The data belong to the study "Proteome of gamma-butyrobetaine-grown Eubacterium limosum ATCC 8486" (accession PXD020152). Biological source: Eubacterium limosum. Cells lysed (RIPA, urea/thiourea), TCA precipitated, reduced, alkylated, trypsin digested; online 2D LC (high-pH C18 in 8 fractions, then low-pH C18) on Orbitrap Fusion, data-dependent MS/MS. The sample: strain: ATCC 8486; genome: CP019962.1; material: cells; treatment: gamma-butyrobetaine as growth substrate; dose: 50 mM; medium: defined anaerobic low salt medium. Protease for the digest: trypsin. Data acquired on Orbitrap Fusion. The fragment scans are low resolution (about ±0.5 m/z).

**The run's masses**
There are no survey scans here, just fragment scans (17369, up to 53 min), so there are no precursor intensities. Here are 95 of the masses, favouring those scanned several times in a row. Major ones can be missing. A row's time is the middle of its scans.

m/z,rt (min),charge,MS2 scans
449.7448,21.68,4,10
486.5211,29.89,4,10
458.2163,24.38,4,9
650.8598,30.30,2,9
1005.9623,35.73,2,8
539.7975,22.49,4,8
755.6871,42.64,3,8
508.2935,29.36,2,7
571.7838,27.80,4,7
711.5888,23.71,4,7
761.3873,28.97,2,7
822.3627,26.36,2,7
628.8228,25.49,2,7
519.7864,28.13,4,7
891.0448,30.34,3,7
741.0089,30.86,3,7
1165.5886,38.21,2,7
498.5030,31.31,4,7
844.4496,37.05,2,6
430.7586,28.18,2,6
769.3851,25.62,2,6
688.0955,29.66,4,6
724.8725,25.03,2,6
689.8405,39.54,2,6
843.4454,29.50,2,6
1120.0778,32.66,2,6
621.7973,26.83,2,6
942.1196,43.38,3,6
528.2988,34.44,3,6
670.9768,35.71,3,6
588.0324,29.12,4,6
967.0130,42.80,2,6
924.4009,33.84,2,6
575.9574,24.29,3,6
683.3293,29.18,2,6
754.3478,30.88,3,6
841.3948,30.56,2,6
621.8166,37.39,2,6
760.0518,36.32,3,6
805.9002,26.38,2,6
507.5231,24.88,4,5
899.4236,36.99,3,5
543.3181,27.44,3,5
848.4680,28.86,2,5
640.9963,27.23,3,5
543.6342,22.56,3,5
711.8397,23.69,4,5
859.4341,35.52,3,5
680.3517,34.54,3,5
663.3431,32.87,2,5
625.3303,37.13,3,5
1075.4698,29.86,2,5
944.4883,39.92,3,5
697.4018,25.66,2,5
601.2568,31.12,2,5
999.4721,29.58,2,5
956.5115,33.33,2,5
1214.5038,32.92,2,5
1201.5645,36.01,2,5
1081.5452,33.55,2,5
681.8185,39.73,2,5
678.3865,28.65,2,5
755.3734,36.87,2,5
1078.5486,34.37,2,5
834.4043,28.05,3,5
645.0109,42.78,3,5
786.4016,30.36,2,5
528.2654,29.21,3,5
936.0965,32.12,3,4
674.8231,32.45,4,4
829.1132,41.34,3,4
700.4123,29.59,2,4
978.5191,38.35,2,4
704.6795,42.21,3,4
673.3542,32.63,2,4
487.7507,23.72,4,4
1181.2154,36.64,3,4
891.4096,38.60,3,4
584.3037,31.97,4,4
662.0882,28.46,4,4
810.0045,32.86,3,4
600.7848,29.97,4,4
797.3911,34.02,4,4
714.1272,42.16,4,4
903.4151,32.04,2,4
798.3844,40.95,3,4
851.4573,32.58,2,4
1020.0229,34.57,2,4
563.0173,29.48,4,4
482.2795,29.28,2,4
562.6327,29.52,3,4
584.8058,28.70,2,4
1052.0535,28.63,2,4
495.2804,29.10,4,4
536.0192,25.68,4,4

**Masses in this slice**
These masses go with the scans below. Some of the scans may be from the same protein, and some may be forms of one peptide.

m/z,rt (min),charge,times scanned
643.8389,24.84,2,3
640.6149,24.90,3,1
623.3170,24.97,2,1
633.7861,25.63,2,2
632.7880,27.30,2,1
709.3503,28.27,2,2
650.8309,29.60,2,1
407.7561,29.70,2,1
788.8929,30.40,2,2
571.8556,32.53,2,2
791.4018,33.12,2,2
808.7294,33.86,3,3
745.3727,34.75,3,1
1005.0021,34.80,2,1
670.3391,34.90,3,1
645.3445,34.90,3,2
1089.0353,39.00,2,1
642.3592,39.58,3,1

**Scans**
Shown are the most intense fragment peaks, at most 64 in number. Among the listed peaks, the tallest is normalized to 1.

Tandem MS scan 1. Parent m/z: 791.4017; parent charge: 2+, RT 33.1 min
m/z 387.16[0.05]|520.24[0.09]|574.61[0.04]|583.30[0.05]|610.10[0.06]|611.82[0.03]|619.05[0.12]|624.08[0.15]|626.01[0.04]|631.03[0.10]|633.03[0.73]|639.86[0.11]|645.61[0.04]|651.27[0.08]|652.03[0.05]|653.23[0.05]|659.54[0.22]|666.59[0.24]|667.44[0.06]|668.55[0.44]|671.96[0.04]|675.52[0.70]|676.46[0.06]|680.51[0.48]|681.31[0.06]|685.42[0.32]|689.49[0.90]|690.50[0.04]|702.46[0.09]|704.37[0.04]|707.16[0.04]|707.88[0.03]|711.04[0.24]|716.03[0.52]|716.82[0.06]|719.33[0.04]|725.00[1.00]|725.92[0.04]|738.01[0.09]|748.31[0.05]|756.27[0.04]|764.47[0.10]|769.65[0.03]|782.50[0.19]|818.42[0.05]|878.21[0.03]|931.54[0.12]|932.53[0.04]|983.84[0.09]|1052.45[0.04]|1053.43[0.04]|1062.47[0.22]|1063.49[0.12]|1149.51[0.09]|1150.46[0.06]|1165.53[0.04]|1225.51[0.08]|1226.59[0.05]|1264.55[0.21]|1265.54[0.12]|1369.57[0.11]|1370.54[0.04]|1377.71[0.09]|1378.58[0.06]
Sequence: VIGSPHLNLMSDIAD
Est. probability: 0.99
Also possible: -
From: Transcriptional regulator (B2M23_12845, A0AAC9QVA9)
Identified fragments:
mz,ion
725.00,b14 2+
689.49,b13 2+
633.03,b12 2+
716.03,b14-H2O 2+
680.51,b13-H2O 2+
685.42,y13 2+
1062.47,b10
1264.55,b12
782.50,prec-H2O 2+
931.54,b9
1265.54,b12 iso1
1063.49,b10 iso1
1369.57,y13
764.47,y7
1377.71,b13
1149.51,b11
520.24,y5
1225.51,y11
651.27,y6
1378.58,b13 iso1
1150.46,b11 iso1
1226.59,y11 iso1
818.42,b8
932.53,b9 iso1
1370.54,y13 iso1
704.37,b7
878.21,y8

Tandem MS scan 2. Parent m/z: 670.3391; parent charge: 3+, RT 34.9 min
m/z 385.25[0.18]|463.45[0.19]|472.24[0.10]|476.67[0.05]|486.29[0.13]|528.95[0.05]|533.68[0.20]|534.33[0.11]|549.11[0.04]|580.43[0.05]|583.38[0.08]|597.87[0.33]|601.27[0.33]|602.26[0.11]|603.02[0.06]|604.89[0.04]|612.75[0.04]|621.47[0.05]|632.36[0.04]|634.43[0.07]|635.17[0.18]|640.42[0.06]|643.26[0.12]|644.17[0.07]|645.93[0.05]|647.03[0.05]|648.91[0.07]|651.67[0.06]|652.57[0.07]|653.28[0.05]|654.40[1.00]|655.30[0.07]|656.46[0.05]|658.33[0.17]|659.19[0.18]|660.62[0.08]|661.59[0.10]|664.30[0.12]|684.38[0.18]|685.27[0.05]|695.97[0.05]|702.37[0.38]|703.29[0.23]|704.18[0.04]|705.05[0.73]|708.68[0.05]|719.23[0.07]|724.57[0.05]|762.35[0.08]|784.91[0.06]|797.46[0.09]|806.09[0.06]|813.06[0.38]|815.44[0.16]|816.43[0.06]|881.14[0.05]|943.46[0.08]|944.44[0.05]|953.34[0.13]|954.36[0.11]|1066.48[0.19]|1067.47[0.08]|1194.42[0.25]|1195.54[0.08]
Sequence: IN(+0.98)GMTSNSFIQITDTPLR
Est. probability: 0.65
Also possible: INGMTSN(+0.98)SFIQITDTPLR (0.30)
From: Flavin reductase (PTZ04_12360, A0ABT5UQ14)
Identified fragments under the best match:
mz,ion
654.40,b12 2+
705.05,b13 2+
702.37,y6
813.06,b15 2+
597.87,b11 2+
601.27,y5
1194.42,b11
703.29,y6 iso1
533.68,b10 2+
1066.48,b10
684.38,y6-H2O
385.25,y3
815.44,y7
953.34,b9
486.29,y4
664.30,prec-H2O 3+
472.24,y8 2+
762.35,b14 2+
943.46,y8
1195.54,b11 iso1
583.38,y5-H2O
1067.47,b10 iso1
719.23,b7
816.43,y7 iso1
528.95,y9 2+
685.27,y6-H2O iso1
944.44,y8 iso1

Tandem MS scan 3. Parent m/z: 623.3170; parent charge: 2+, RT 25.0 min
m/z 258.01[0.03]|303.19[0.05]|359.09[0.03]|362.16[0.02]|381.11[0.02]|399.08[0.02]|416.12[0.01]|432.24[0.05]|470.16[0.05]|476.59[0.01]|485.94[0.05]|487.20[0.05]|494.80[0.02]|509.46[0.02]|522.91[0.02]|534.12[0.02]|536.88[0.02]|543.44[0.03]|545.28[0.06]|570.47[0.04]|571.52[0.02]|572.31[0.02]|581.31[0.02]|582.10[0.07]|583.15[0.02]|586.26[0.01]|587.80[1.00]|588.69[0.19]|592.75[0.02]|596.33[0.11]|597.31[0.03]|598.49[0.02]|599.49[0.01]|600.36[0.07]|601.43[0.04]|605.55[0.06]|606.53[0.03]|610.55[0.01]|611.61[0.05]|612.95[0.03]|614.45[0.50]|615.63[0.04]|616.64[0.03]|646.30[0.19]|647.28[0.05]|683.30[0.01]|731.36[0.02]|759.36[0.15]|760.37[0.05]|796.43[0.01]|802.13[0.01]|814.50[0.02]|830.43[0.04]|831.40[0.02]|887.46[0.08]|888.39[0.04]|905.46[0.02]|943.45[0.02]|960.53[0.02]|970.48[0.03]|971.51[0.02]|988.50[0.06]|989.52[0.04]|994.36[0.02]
Sequence: C(+57.02)PTGAITLEQR
Est. probability: 0.99
Also possible: -
From: Ion-translocating oxidoreductase complex subunit B (rnfB, A0AAC9QY06)
Identified fragments:
mz,ion
614.45,prec-H2O 2+
646.30,y5
759.36,y6
887.46,y8
600.36,b6
988.50,y9
545.28,y4
760.37,y6 iso1
432.24,y3
647.28,y5 iso1
303.19,y2
487.20,b5
830.43,y7
888.39,y8 iso1
989.52,y9 iso1
970.48,y9-H2O
359.09,b3
258.01,b2
494.80,y9 2+
831.40,y7 iso1
943.45,b9

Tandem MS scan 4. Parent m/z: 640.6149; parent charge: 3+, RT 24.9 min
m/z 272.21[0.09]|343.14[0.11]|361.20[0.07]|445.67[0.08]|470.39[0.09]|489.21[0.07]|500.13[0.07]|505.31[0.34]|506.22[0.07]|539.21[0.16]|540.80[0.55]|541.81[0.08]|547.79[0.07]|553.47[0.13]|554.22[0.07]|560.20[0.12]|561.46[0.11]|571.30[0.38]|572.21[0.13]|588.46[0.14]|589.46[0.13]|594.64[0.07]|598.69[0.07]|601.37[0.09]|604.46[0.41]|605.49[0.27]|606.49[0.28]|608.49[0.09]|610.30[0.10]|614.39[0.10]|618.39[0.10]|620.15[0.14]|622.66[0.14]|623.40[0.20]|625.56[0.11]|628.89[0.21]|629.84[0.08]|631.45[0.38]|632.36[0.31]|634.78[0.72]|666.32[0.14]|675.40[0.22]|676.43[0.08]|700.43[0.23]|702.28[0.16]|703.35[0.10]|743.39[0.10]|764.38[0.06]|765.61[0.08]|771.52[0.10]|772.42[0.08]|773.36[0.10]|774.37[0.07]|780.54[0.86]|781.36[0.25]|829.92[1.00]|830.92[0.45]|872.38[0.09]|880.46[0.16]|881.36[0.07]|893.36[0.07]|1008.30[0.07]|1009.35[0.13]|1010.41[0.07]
Sequence: C(+57.02)TVC(+57.02)NYIHEGDTPPEK
Est. probability: 0.99
Also possible: -
From: Flavin reductase (PTZ04_12360, A0ABT5UQ14)
Identified fragments:
mz,ion
829.92,y14 2+
780.54,y13 2+
634.78,prec-H2O 3+
571.30,y5
505.31,y9 2+
700.43,y12 2+
675.40,b11 2+
880.46,y15 2+
666.32,b11-H2O 2+
572.21,y5 iso1
1009.35,y9
343.14,b3-H2O
743.39,y7
470.39,y4
872.38,y8
1010.41,y9 iso1
361.20,b3
893.36,b7-H2O

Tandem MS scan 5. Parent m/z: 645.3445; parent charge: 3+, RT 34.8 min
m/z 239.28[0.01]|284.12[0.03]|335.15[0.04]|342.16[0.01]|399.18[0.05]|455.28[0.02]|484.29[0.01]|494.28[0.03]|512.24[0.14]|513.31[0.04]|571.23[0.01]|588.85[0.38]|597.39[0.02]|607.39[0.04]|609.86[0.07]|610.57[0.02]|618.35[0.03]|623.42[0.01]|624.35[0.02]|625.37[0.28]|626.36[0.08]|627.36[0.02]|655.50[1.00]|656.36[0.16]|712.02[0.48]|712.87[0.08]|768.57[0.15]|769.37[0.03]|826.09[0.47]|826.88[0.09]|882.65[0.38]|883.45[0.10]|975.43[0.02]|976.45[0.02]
Sequence: GIIDLIPADQLVHVDC(+57.02)R
Est. probability: 0.99
Also possible: -
From: Ion-translocating oxidoreductase complex subunit B (rnfB, A0AAC9QY06)
Identified fragments:
mz,ion
655.50,y11 2+
712.02,y12 2+
826.09,y14 2+
882.65,y15 2+
588.85,y15 3+
625.37,b6
768.57,y13 2+
512.24,b5
626.36,b6 iso1
399.18,b4
335.15,y2
607.39,b6-H2O
513.31,b5 iso1
494.28,b5-H2O
284.12,b3

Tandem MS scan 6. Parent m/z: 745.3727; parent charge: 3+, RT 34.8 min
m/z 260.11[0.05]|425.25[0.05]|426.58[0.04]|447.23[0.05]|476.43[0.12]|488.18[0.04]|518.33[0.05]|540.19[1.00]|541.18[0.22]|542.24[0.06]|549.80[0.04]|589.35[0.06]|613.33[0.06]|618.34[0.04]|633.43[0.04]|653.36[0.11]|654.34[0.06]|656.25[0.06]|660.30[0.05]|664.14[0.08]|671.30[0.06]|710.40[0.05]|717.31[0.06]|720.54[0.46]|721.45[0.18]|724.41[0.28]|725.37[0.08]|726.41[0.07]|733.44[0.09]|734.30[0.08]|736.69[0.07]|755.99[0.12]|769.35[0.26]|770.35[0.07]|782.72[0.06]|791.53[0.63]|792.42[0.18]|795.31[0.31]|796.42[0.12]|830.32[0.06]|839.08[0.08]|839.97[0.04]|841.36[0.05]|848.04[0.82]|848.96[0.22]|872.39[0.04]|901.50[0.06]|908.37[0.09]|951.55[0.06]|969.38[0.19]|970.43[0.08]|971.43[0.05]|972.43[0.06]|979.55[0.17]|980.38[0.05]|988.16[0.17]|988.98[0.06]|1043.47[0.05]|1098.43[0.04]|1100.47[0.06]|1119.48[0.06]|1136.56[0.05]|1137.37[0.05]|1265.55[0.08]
Sequence: VC(+57.02)PVEAITVENNLAAIDYDK
Est. probability: 0.99
Also possible: -
From: Ion-translocating oxidoreductase complex subunit B (rnfB, A0AAC9QY06)
Identified fragments:
mz,ion
540.19,y4
848.04,b16 2+
791.53,b15 2+
720.54,b13 2+
795.31,y7
724.41,y6
769.35,b7
541.18,y4 iso1
969.38,b9
988.16,y18 2+
796.42,y7 iso1
755.99,b14 2+
653.36,y5
733.44,y13 2+
908.37,y8
970.43,b9 iso1
1265.55,y11
664.14,b12 2+
725.37,y6 iso1
770.35,b7 iso1
656.25,b6
951.55,b9-H2O
1119.48,y10-NH3
654.34,y5 iso1
425.25,y3
260.11,b2
1136.56,y10
549.80,b10 2+
633.43,y11 2+
1098.43,b10

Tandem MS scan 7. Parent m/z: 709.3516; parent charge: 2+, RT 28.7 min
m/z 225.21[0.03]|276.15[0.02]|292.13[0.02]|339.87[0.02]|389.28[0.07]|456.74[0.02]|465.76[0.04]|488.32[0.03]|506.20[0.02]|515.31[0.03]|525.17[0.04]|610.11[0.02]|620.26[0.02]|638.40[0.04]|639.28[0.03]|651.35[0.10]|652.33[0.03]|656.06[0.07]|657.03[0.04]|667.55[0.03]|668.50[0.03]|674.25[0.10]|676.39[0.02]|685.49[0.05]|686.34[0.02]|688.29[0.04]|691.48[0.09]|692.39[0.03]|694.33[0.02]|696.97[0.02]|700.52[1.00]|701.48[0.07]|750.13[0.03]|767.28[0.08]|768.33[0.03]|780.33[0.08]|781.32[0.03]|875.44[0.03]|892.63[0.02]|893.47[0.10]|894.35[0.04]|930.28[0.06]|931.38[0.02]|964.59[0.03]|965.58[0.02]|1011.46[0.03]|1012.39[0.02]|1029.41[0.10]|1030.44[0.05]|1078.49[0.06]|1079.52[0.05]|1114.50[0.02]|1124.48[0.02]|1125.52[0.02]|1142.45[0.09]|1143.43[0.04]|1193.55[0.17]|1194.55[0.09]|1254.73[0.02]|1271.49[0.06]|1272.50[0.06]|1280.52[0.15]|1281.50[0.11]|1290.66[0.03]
Sequence: HSDNAIEYVLEK
Est. probability: 0.99
Also possible: -
From: Ribonuclease 3 (rnc, A0AAC9QVT4)
Identified fragments:
mz,ion
700.52,prec-H2O 2+
1193.55,y10
1280.52,y11
1281.50,y11 iso1
1029.41,b9
651.35,y5
893.47,y7
1142.45,b10
1194.55,y10 iso1
767.28,b7
780.33,y6
389.28,y3
1078.49,y9
930.28,b8
1271.49,b11
1272.50,b11 iso1
1030.44,b9 iso1
1079.52,y9 iso1
1143.43,b10 iso1
894.35,y7 iso1
525.17,b5
488.32,y4
768.33,b7 iso1
652.33,y5 iso1
781.32,y6 iso1
1011.46,b9-H2O
964.59,y8
875.44,y7-H2O
620.26,b6-H2O
931.38,b8 iso1
276.15,y2
1124.48,b10-H2O
965.58,y8 iso1

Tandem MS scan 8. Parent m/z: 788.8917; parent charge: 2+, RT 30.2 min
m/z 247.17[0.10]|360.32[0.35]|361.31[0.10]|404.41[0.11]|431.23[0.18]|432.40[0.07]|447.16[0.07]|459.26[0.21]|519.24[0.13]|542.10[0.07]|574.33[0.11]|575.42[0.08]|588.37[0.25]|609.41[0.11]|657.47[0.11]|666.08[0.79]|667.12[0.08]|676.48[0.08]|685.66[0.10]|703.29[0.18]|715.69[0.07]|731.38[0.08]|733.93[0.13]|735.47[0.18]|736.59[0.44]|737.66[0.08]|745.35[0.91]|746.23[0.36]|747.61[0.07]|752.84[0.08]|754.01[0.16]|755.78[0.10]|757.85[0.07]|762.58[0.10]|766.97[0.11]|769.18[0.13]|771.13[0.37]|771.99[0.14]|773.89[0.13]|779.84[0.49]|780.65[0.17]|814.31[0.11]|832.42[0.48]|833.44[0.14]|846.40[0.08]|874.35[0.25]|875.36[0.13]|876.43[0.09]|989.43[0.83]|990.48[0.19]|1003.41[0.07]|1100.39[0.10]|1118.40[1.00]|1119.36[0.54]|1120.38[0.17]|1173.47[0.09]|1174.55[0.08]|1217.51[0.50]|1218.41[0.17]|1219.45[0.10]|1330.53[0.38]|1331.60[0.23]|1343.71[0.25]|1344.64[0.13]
Sequence: FVLVEDEPEDGLSK
Est. probability: 0.99
Also possible: -
From: Flavin reductase (PTZ04_12360, A0ABT5UQ14)
Identified fragments:
mz,ion
1118.40,y10
745.35,y7
989.43,y9
666.08,y12 2+
1119.36,y10 iso1
1217.51,y11
779.84,prec-H2O 2+
832.42,b7
1330.53,y12
746.23,y7 iso1
360.32,b3
874.35,y8
1343.71,b12
588.37,b5
1331.60,y12 iso1
459.26,b4
990.48,y9 iso1
703.29,b6
431.23,a4
1218.41,y11 iso1
833.44,b7 iso1
519.24,y5
1344.64,b12 iso1
875.36,y8 iso1
609.41,y11 2+
814.31,b7-H2O
361.31,b3 iso1
247.17,b2
1173.47,b10
1174.55,b10 iso1

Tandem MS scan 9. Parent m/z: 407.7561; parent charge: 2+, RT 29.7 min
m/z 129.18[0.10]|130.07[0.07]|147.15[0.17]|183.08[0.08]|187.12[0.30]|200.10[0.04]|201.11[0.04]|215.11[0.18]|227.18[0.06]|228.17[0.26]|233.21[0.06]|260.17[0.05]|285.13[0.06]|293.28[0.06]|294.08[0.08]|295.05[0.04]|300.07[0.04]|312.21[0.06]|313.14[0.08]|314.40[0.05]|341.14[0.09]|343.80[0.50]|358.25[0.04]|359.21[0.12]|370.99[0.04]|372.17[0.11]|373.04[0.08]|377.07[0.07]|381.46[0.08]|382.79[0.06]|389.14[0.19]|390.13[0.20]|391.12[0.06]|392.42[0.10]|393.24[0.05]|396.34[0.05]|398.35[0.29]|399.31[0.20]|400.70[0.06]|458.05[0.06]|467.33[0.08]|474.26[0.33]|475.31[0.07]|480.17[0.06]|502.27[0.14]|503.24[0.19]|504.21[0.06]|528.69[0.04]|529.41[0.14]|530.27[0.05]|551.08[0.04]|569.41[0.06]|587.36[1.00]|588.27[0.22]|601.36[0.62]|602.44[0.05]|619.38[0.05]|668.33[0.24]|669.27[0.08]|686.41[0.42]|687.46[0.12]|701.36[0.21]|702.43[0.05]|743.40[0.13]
Sequence: AGVLDLVK
Est. probability: 0.99
Also possible: -
From: GTP 3',8-cyclase (moaA, A0AAC9QUP3)
Identified fragments:
mz,ion
587.36,y5
343.80,y6 2+
686.41,y6
474.26,y4
228.17,b3 or y2-H2O
668.33,b7
588.27,y5 iso1
147.15,y1
743.40,y7
687.46,y6 iso1
359.21,y3
372.17,y7 2+
341.14,b4 or y3-H2O
669.27,b7 iso1
475.31,y4 iso1
200.10,a3

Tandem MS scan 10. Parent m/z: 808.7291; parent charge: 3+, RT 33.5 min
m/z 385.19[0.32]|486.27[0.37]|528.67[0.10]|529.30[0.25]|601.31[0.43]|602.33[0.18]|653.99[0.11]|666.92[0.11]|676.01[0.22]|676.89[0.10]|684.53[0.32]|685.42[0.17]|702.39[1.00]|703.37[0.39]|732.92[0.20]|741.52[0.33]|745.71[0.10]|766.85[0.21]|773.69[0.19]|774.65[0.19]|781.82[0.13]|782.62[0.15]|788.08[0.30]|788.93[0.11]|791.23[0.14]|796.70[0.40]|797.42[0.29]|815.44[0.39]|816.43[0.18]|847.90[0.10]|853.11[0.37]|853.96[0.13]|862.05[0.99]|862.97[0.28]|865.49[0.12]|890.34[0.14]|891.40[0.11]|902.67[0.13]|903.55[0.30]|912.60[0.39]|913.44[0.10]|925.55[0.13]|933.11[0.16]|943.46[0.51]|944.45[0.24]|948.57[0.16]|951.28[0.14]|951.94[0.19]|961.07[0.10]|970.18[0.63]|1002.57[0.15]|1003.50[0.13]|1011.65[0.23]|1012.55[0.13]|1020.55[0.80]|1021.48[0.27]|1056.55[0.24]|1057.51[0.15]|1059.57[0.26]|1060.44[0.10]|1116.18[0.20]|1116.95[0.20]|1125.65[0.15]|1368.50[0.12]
Sequence: DGDKINGMTSN(+0.98)SFIQITDTPLR
Est. probability: 0.80
Also possible: none of these (0.20)
From: Flavin reductase (PTZ04_12360, A0ABT5UQ14), if the peptide is right
Identified fragments:
mz,ion
702.39,y6
862.05,b16 2+
1020.55,b19 2+
970.18,b18 2+
943.46,y8
601.31,y5
815.44,y7
912.60,b17 2+
853.11,b16-H2O 2+
486.27,y4
741.52,b14 2+
385.19,y3
684.53,b13 2+
903.55,b17-H2O 2+
797.42,y14 2+ or y7-H2O
529.30,b5
1056.55,y9
944.45,y8 iso1
1011.65,b19-H2O 2+
602.33,y5 iso1
816.43,y7 iso1
948.57,y17 2+
1057.51,y9 iso1
1125.65,b21 2+
1368.50,b13
961.07,b18-H2O 2+

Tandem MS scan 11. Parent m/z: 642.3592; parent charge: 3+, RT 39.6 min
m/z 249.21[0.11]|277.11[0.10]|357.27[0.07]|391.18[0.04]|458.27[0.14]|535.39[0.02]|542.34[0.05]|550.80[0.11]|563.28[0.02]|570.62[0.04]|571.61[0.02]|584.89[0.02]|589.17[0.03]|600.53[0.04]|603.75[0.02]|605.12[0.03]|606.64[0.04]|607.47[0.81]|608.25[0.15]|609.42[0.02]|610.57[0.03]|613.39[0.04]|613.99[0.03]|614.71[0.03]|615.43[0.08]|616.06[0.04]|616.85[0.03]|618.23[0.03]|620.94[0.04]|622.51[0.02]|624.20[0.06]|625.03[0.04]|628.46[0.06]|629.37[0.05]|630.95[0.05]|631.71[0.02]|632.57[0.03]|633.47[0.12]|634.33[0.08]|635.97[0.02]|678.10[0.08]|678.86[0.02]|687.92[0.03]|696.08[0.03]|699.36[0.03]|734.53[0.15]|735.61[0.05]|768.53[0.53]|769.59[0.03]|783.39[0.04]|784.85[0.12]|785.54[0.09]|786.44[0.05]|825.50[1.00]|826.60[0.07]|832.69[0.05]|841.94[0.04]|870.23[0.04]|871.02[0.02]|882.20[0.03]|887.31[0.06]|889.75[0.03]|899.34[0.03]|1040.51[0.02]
Sequence: LEDALAGIDAAVSAGLTPLK
Est. probability: 0.99
Also possible: -
From: GTP 3',8-cyclase (moaA, A0AAC9QUP3)
Identified fragments:
mz,ion
768.53,y8-H2O
734.53,b16 2+
458.27,y4
784.85,b17 2+ or y17 2+
678.10,b15 2+
357.27,y3
542.34,b5
613.39,b6
783.39,b8
841.94,y18 2+
769.59,y8-H2O iso1
699.36,y7
1040.51,b11

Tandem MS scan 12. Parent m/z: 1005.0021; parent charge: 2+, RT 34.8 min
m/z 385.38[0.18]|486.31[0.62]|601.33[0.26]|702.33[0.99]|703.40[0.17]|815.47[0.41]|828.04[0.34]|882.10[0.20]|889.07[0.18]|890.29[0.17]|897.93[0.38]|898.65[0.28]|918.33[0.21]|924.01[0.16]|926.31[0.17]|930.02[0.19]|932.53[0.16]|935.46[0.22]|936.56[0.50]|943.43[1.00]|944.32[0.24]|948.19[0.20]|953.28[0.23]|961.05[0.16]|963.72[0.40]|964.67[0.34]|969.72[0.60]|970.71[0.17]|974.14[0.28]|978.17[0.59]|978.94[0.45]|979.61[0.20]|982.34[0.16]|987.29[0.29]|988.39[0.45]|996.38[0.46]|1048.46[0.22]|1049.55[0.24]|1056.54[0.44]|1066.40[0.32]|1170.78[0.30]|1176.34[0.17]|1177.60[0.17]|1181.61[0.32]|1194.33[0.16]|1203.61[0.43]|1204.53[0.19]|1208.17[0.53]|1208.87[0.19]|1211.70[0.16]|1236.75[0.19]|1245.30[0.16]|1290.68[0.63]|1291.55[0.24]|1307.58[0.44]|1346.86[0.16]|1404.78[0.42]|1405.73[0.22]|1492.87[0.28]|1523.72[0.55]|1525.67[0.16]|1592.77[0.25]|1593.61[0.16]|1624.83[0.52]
Sequence: IN(+0.98)GMTSNSFIQITDTPLR
Est. probability: 0.50
Also possible: INGMTSN(+0.98)SFIQITDTPLR (0.35); none of these (0.15)
From: Flavin reductase (PTZ04_12360, A0ABT5UQ14)
Identified fragments under the best match:
mz,ion
943.43,y8
702.33,y6
1290.68,y11
486.31,y4
1523.72,b14
1624.83,b15
1307.58,b12
1056.54,y9
1203.61,y10
1404.78,y12
815.47,y7
1066.40,b10
601.33,y5
1592.77,y14
944.32,y8 iso1
1291.55,y11 iso1
953.28,b9
935.46,b9-H2O
1048.46,b10-H2O
1405.73,y12 iso1
882.10,y16-H2O 2+
1204.53,y10 iso1
385.38,y3
703.40,y6 iso1
1593.61,y14 iso1

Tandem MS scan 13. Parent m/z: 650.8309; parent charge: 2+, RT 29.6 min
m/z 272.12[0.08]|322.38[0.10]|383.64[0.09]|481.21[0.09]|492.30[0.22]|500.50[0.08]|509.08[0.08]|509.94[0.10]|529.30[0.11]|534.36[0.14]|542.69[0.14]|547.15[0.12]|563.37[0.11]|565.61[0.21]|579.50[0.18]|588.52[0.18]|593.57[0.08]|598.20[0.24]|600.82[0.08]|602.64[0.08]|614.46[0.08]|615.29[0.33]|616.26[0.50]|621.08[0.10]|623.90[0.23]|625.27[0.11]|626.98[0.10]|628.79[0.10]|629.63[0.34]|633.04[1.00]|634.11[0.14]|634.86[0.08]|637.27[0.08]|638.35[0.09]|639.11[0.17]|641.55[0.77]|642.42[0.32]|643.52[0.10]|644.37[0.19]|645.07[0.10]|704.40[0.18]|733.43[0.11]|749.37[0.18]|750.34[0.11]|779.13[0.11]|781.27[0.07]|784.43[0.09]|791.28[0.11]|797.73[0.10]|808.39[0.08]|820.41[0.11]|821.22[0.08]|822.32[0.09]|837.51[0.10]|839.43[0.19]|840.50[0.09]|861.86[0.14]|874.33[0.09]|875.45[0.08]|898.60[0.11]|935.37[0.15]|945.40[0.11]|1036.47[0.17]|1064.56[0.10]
Sequence: YTTDAVSAGIFR
Est. probability: 0.99
Also possible: -
From: M18 family aminopeptidase (PTZ04_05035, A0ABT5UL42)
Identified fragments:
mz,ion
641.55,prec-H2O 2+
492.30,y4
749.37,y7
1036.47,y10
935.37,y9
791.28,b8-H2O
563.37,y5
820.41,y8
750.34,y7 iso1
481.21,b4
781.27,a8

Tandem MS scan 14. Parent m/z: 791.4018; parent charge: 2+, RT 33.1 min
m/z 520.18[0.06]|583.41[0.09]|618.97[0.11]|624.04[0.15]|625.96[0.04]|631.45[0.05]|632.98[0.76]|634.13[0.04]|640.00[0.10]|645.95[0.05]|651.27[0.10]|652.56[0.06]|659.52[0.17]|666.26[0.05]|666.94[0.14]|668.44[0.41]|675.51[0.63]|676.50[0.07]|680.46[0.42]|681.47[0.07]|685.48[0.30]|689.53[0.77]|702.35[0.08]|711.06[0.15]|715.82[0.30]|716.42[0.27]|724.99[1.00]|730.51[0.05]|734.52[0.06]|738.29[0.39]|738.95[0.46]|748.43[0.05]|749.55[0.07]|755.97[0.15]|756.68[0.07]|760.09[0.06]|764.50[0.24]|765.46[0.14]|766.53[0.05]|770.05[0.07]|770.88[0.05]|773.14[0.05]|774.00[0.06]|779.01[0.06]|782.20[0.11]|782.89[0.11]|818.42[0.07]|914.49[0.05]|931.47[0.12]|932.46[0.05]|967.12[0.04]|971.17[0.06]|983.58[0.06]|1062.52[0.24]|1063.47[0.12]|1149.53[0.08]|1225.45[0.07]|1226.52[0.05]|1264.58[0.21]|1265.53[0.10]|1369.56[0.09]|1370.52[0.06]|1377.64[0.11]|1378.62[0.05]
Same precursor as scan 1 and at about the same time. Shared peaks include scan 1's b13 2+, b14 2+, y5, y6, y7, y11, y13 and y13 2+.
Sequence: VIGSPHLNLMSDIAD
Est. probability: 0.99
Also possible: -
From: Transcriptional regulator (B2M23_12845, A0AAC9QVA9)
Identified fragments:
mz,ion
724.99,b14 2+
689.53,b13 2+
632.98,b12 2+
685.48,y13 2+
1062.52,b10
764.50,y7
1264.58,b12
765.46,y7 iso1
1063.47,b10 iso1
931.47,b9
782.20,prec-H2O 2+
1377.64,b13
1265.53,b12 iso1
651.27,y6
1369.56,y13
1149.53,b11
818.42,b8
1225.45,y11
520.18,y5
1370.52,y13 iso1
914.49,b9-NH3
932.46,b9 iso1
1226.52,y11 iso1
1378.62,b13 iso1

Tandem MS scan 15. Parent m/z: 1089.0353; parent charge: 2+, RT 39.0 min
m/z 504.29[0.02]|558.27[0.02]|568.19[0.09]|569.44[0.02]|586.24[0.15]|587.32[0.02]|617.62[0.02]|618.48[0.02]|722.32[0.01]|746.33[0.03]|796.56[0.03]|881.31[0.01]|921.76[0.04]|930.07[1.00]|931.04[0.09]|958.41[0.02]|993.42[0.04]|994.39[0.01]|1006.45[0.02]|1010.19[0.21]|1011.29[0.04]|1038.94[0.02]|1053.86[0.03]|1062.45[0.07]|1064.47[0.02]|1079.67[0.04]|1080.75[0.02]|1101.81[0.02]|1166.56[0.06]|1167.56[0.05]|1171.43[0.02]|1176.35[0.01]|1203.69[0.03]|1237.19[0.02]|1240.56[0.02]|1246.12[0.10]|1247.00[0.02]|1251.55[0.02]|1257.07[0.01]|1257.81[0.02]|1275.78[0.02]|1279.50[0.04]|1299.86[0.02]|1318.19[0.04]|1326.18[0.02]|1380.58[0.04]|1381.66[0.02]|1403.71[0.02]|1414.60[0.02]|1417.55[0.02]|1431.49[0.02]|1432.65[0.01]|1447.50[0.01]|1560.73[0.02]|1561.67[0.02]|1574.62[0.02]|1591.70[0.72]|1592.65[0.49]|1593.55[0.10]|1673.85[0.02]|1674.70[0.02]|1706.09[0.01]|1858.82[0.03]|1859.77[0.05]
Sequence: TGC(+57.02)PGLPNTLC(+57.02)FIELEVEK
Est. probability: 0.99
Also possible: -
From: Flavin reductase (PTZ04_12360, A0ABT5UQ14)
Identified fragments:
mz,ion
930.07,y16 2+
1591.70,y13
1592.65,y13 iso1
1010.19,y17 2+
586.24,b6
568.19,b6-H2O
1166.56,y9
1167.56,y9 iso1
993.42,b10-H2O
1380.58,y11
1279.50,y10
746.33,y6
796.56,y13 2+
1858.82,y16
1006.45,y8
1171.43,b11
1414.60,b13-NH3
1403.71,a13
1431.49,b13
1381.66,y11 iso1
587.32,b6 iso1
1432.65,b13 iso1

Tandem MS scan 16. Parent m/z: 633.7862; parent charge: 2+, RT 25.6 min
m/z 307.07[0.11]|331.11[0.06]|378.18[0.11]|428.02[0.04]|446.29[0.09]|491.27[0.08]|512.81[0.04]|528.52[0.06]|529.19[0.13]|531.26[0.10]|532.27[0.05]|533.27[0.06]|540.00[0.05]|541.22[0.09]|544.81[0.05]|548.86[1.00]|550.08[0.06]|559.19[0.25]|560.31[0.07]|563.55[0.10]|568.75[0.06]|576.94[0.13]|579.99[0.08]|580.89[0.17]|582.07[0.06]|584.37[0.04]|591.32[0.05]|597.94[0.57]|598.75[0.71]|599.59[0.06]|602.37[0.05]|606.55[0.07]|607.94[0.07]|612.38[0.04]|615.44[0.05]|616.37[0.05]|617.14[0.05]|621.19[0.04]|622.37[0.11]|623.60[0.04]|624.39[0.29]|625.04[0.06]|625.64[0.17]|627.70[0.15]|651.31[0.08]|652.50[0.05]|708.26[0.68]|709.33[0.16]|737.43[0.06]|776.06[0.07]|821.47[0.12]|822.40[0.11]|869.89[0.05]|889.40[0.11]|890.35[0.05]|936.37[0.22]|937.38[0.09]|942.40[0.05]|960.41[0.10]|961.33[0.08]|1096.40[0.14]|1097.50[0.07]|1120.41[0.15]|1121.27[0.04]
Sequence: AVC(+57.02)DIGC(+57.02)IAC(+57.02)K
Est. probability: 0.99
Also possible: -
From: Ion-translocating oxidoreductase complex subunit B (rnfB, A0AAC9QY06)
Identified fragments:
mz,ion
548.86,y9 2+
598.75,y10 2+
708.26,y6
559.19,b5
936.37,y8
709.33,y6 iso1
1120.41,b10
1096.40,y9
821.47,y7
307.07,y2
889.40,b8
378.18,y3
960.41,b9
937.38,y8 iso1
541.22,b5-H2O
651.31,y5
491.27,y4
961.33,b9 iso1
1097.50,y9 iso1
560.31,b5 iso1
331.11,b3
890.35,b8 iso1
616.37,b6
942.40,b9-H2O
652.50,y5 iso1
1121.27,b10 iso1
428.02,b4-H2O

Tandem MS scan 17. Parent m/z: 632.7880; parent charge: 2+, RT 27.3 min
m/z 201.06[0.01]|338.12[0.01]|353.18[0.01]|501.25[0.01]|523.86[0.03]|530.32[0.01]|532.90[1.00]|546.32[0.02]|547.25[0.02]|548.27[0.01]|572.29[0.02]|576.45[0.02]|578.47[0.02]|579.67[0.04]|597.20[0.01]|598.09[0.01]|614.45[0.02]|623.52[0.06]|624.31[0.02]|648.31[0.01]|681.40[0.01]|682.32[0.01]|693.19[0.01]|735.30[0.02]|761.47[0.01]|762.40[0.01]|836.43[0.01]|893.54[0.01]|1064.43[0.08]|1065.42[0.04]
Sequence: AEPMTYAYYR
Est. probability: 0.99
Also possible: -
From: Flavin reductase (PTZ04_12360, A0ABT5UQ14)
Identified fragments:
mz,ion
532.90,y8 2+
1064.43,y8
1065.42,y8 iso1
523.86,y8-H2O 2+
572.29,y4
501.25,y3

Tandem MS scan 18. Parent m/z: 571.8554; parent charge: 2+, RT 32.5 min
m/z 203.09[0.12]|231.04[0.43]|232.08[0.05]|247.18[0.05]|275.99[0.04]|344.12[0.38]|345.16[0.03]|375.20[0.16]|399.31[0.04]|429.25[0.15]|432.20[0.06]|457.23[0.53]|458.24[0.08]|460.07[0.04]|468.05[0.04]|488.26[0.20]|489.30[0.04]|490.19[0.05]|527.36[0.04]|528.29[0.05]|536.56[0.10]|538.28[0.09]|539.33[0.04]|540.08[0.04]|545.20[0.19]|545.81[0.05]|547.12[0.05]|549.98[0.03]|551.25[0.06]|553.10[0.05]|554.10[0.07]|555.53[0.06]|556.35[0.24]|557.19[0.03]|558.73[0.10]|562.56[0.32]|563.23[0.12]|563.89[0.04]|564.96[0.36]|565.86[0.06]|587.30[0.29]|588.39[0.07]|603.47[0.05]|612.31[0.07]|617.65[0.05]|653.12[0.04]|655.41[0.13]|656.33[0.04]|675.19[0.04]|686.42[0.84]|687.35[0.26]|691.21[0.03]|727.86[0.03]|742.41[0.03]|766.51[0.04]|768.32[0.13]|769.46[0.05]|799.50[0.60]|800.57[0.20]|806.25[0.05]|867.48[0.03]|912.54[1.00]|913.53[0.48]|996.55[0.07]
Sequence: TELIVVIVEK
Est. probability: 0.99
Also possible: -
From: Transcriptional regulator (B2M23_12845, A0AAC9QVA9)
Identified fragments:
mz,ion
912.54,y8
686.42,y6
799.50,y7
457.23,b4
913.53,y8 iso1
231.04,b2
344.12,b3
562.56,prec-H2O 2+
587.30,y5
687.35,y6 iso1
556.35,b5
488.26,y4
800.57,y7 iso1
375.20,y3
429.25,a4
655.41,b6
768.32,b7
203.09,a2
538.28,b5-H2O
458.24,b4 iso1
996.55,b9
588.39,y5 iso1
528.29,a5
769.46,b7 iso1
275.99,y2
656.33,b6 iso1
489.30,y4 iso1
867.48,b8
557.19,b5 iso1

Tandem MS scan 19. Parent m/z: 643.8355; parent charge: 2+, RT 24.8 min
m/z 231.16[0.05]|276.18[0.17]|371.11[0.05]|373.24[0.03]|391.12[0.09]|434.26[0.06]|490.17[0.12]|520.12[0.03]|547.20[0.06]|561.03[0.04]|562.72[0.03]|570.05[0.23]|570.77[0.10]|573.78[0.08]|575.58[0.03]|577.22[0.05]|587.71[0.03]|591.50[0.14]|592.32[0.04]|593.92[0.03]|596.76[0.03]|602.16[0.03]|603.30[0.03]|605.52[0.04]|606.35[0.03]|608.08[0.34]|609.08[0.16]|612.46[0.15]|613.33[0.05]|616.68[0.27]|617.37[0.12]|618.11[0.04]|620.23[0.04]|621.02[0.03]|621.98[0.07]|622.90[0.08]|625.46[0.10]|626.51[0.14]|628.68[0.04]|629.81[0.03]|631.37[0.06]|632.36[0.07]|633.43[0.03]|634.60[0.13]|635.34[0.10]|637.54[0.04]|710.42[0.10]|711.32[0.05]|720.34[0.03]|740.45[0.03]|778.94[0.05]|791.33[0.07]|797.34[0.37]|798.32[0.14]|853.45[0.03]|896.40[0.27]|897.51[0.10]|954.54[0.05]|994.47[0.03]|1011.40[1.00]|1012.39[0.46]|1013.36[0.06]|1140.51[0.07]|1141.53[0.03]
Sequence: FKDVSYITGEK
Est. probability: 0.99
Also possible: -
From: Flavin reductase (PTZ04_12360, A0ABT5UQ14)
Identified fragments:
mz,ion
1011.40,y9
1012.39,y9 iso1
797.34,y7
896.40,y8
276.18,y2 or b2
798.32,y7 iso1
634.60,prec-H2O 2+
490.17,b4
570.77,b10 2+ or y10 2+
897.51,y8 iso1
710.42,y6
391.12,b3
1140.51,b10
434.26,y4
547.20,y5
577.22,b5
954.54,b8
711.32,y6 iso1
853.45,b7
373.24,b3-H2O
1141.53,b10 iso1
740.45,b6

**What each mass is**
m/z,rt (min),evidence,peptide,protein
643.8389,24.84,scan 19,FKDVSYITGEK,Flavin reductase (A0ABT5UQ14)
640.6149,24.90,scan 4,C(+57.02)TVC(+57.02)NYIHEGDTPPEK,Flavin reductase (A0ABT5UQ14)
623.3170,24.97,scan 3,C(+57.02)PTGAITLEQR,rnfB
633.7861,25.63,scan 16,AVC(+57.02)DIGC(+57.02)IAC(+57.02)K,rnfB
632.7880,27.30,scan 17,AEPMTYAYYR,Flavin reductase (A0ABT5UQ14)
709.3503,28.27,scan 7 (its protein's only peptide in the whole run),HSDNAIEYVLEK,rnc (rests on one peptide)
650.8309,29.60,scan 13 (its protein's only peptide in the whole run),YTTDAVSAGIFR,M18 family aminopeptidase (A0ABT5UL42) (rests on one peptide)
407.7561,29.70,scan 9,AGVLDLVK,moaA
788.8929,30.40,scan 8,FVLVEDEPEDGLSK,Flavin reductase (A0ABT5UQ14)
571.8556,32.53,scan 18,TELIVVIVEK,Transcriptional regulator (A0AAC9QVA9)
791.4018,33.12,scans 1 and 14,VIGSPHLNLMSDIAD,Transcriptional regulator (A0AAC9QVA9)
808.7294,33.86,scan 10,DGDKINGMTSN(+0.98)SFIQITDTPLR (uncertain),"Flavin reductase (A0ABT5UQ14), if the peptide is right"
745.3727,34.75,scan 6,VC(+57.02)PVEAITVENNLAAIDYDK,rnfB
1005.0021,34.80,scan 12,IN(+0.98)GMTSNSFIQITDTPLR (site uncertain),Flavin reductase (A0ABT5UQ14)
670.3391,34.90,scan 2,IN(+0.98)GMTSNSFIQITDTPLR (site uncertain),Flavin reductase (A0ABT5UQ14)
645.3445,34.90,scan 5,GIIDLIPADQLVHVDC(+57.02)R,rnfB
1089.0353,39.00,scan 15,TGC(+57.02)PGLPNTLC(+57.02)FIELEVEK,Flavin reductase (A0ABT5UQ14)
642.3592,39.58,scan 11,LEDALAGIDAAVSAGLTPLK,moaA

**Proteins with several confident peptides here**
- Scans 1, 14 and 18: 2 peptides of Transcriptional regulator (B2M23_12845, A0AAC9QVA9). These scans cover residues 9-18 and 102-116 of its 116 residues.
- Scans 2, 4, 8, 12, 15, 17 and 19: 6 peptides of Flavin reductase (PTZ04_12360, A0ABT5UQ14). These scans cover residues 48-63, 74-87, 115-132, 180-209 and 232-241 of its 244 residues. Scan 10 may belong here too.
- Scans 3, 5, 6 and 16: 4 peptides of Ion-translocating oxidoreductase complex subunit B (rnfB, A0AAC9QY06). These scans cover residues 185-201, 211-221, 226-245 and 256-266 of its 347 residues.
- Scans 9 and 11: 2 peptides of GTP 3',8-cyclase (moaA, A0AAC9QUP3). These scans cover residues 73-80 and 136-155 of its 318 residues.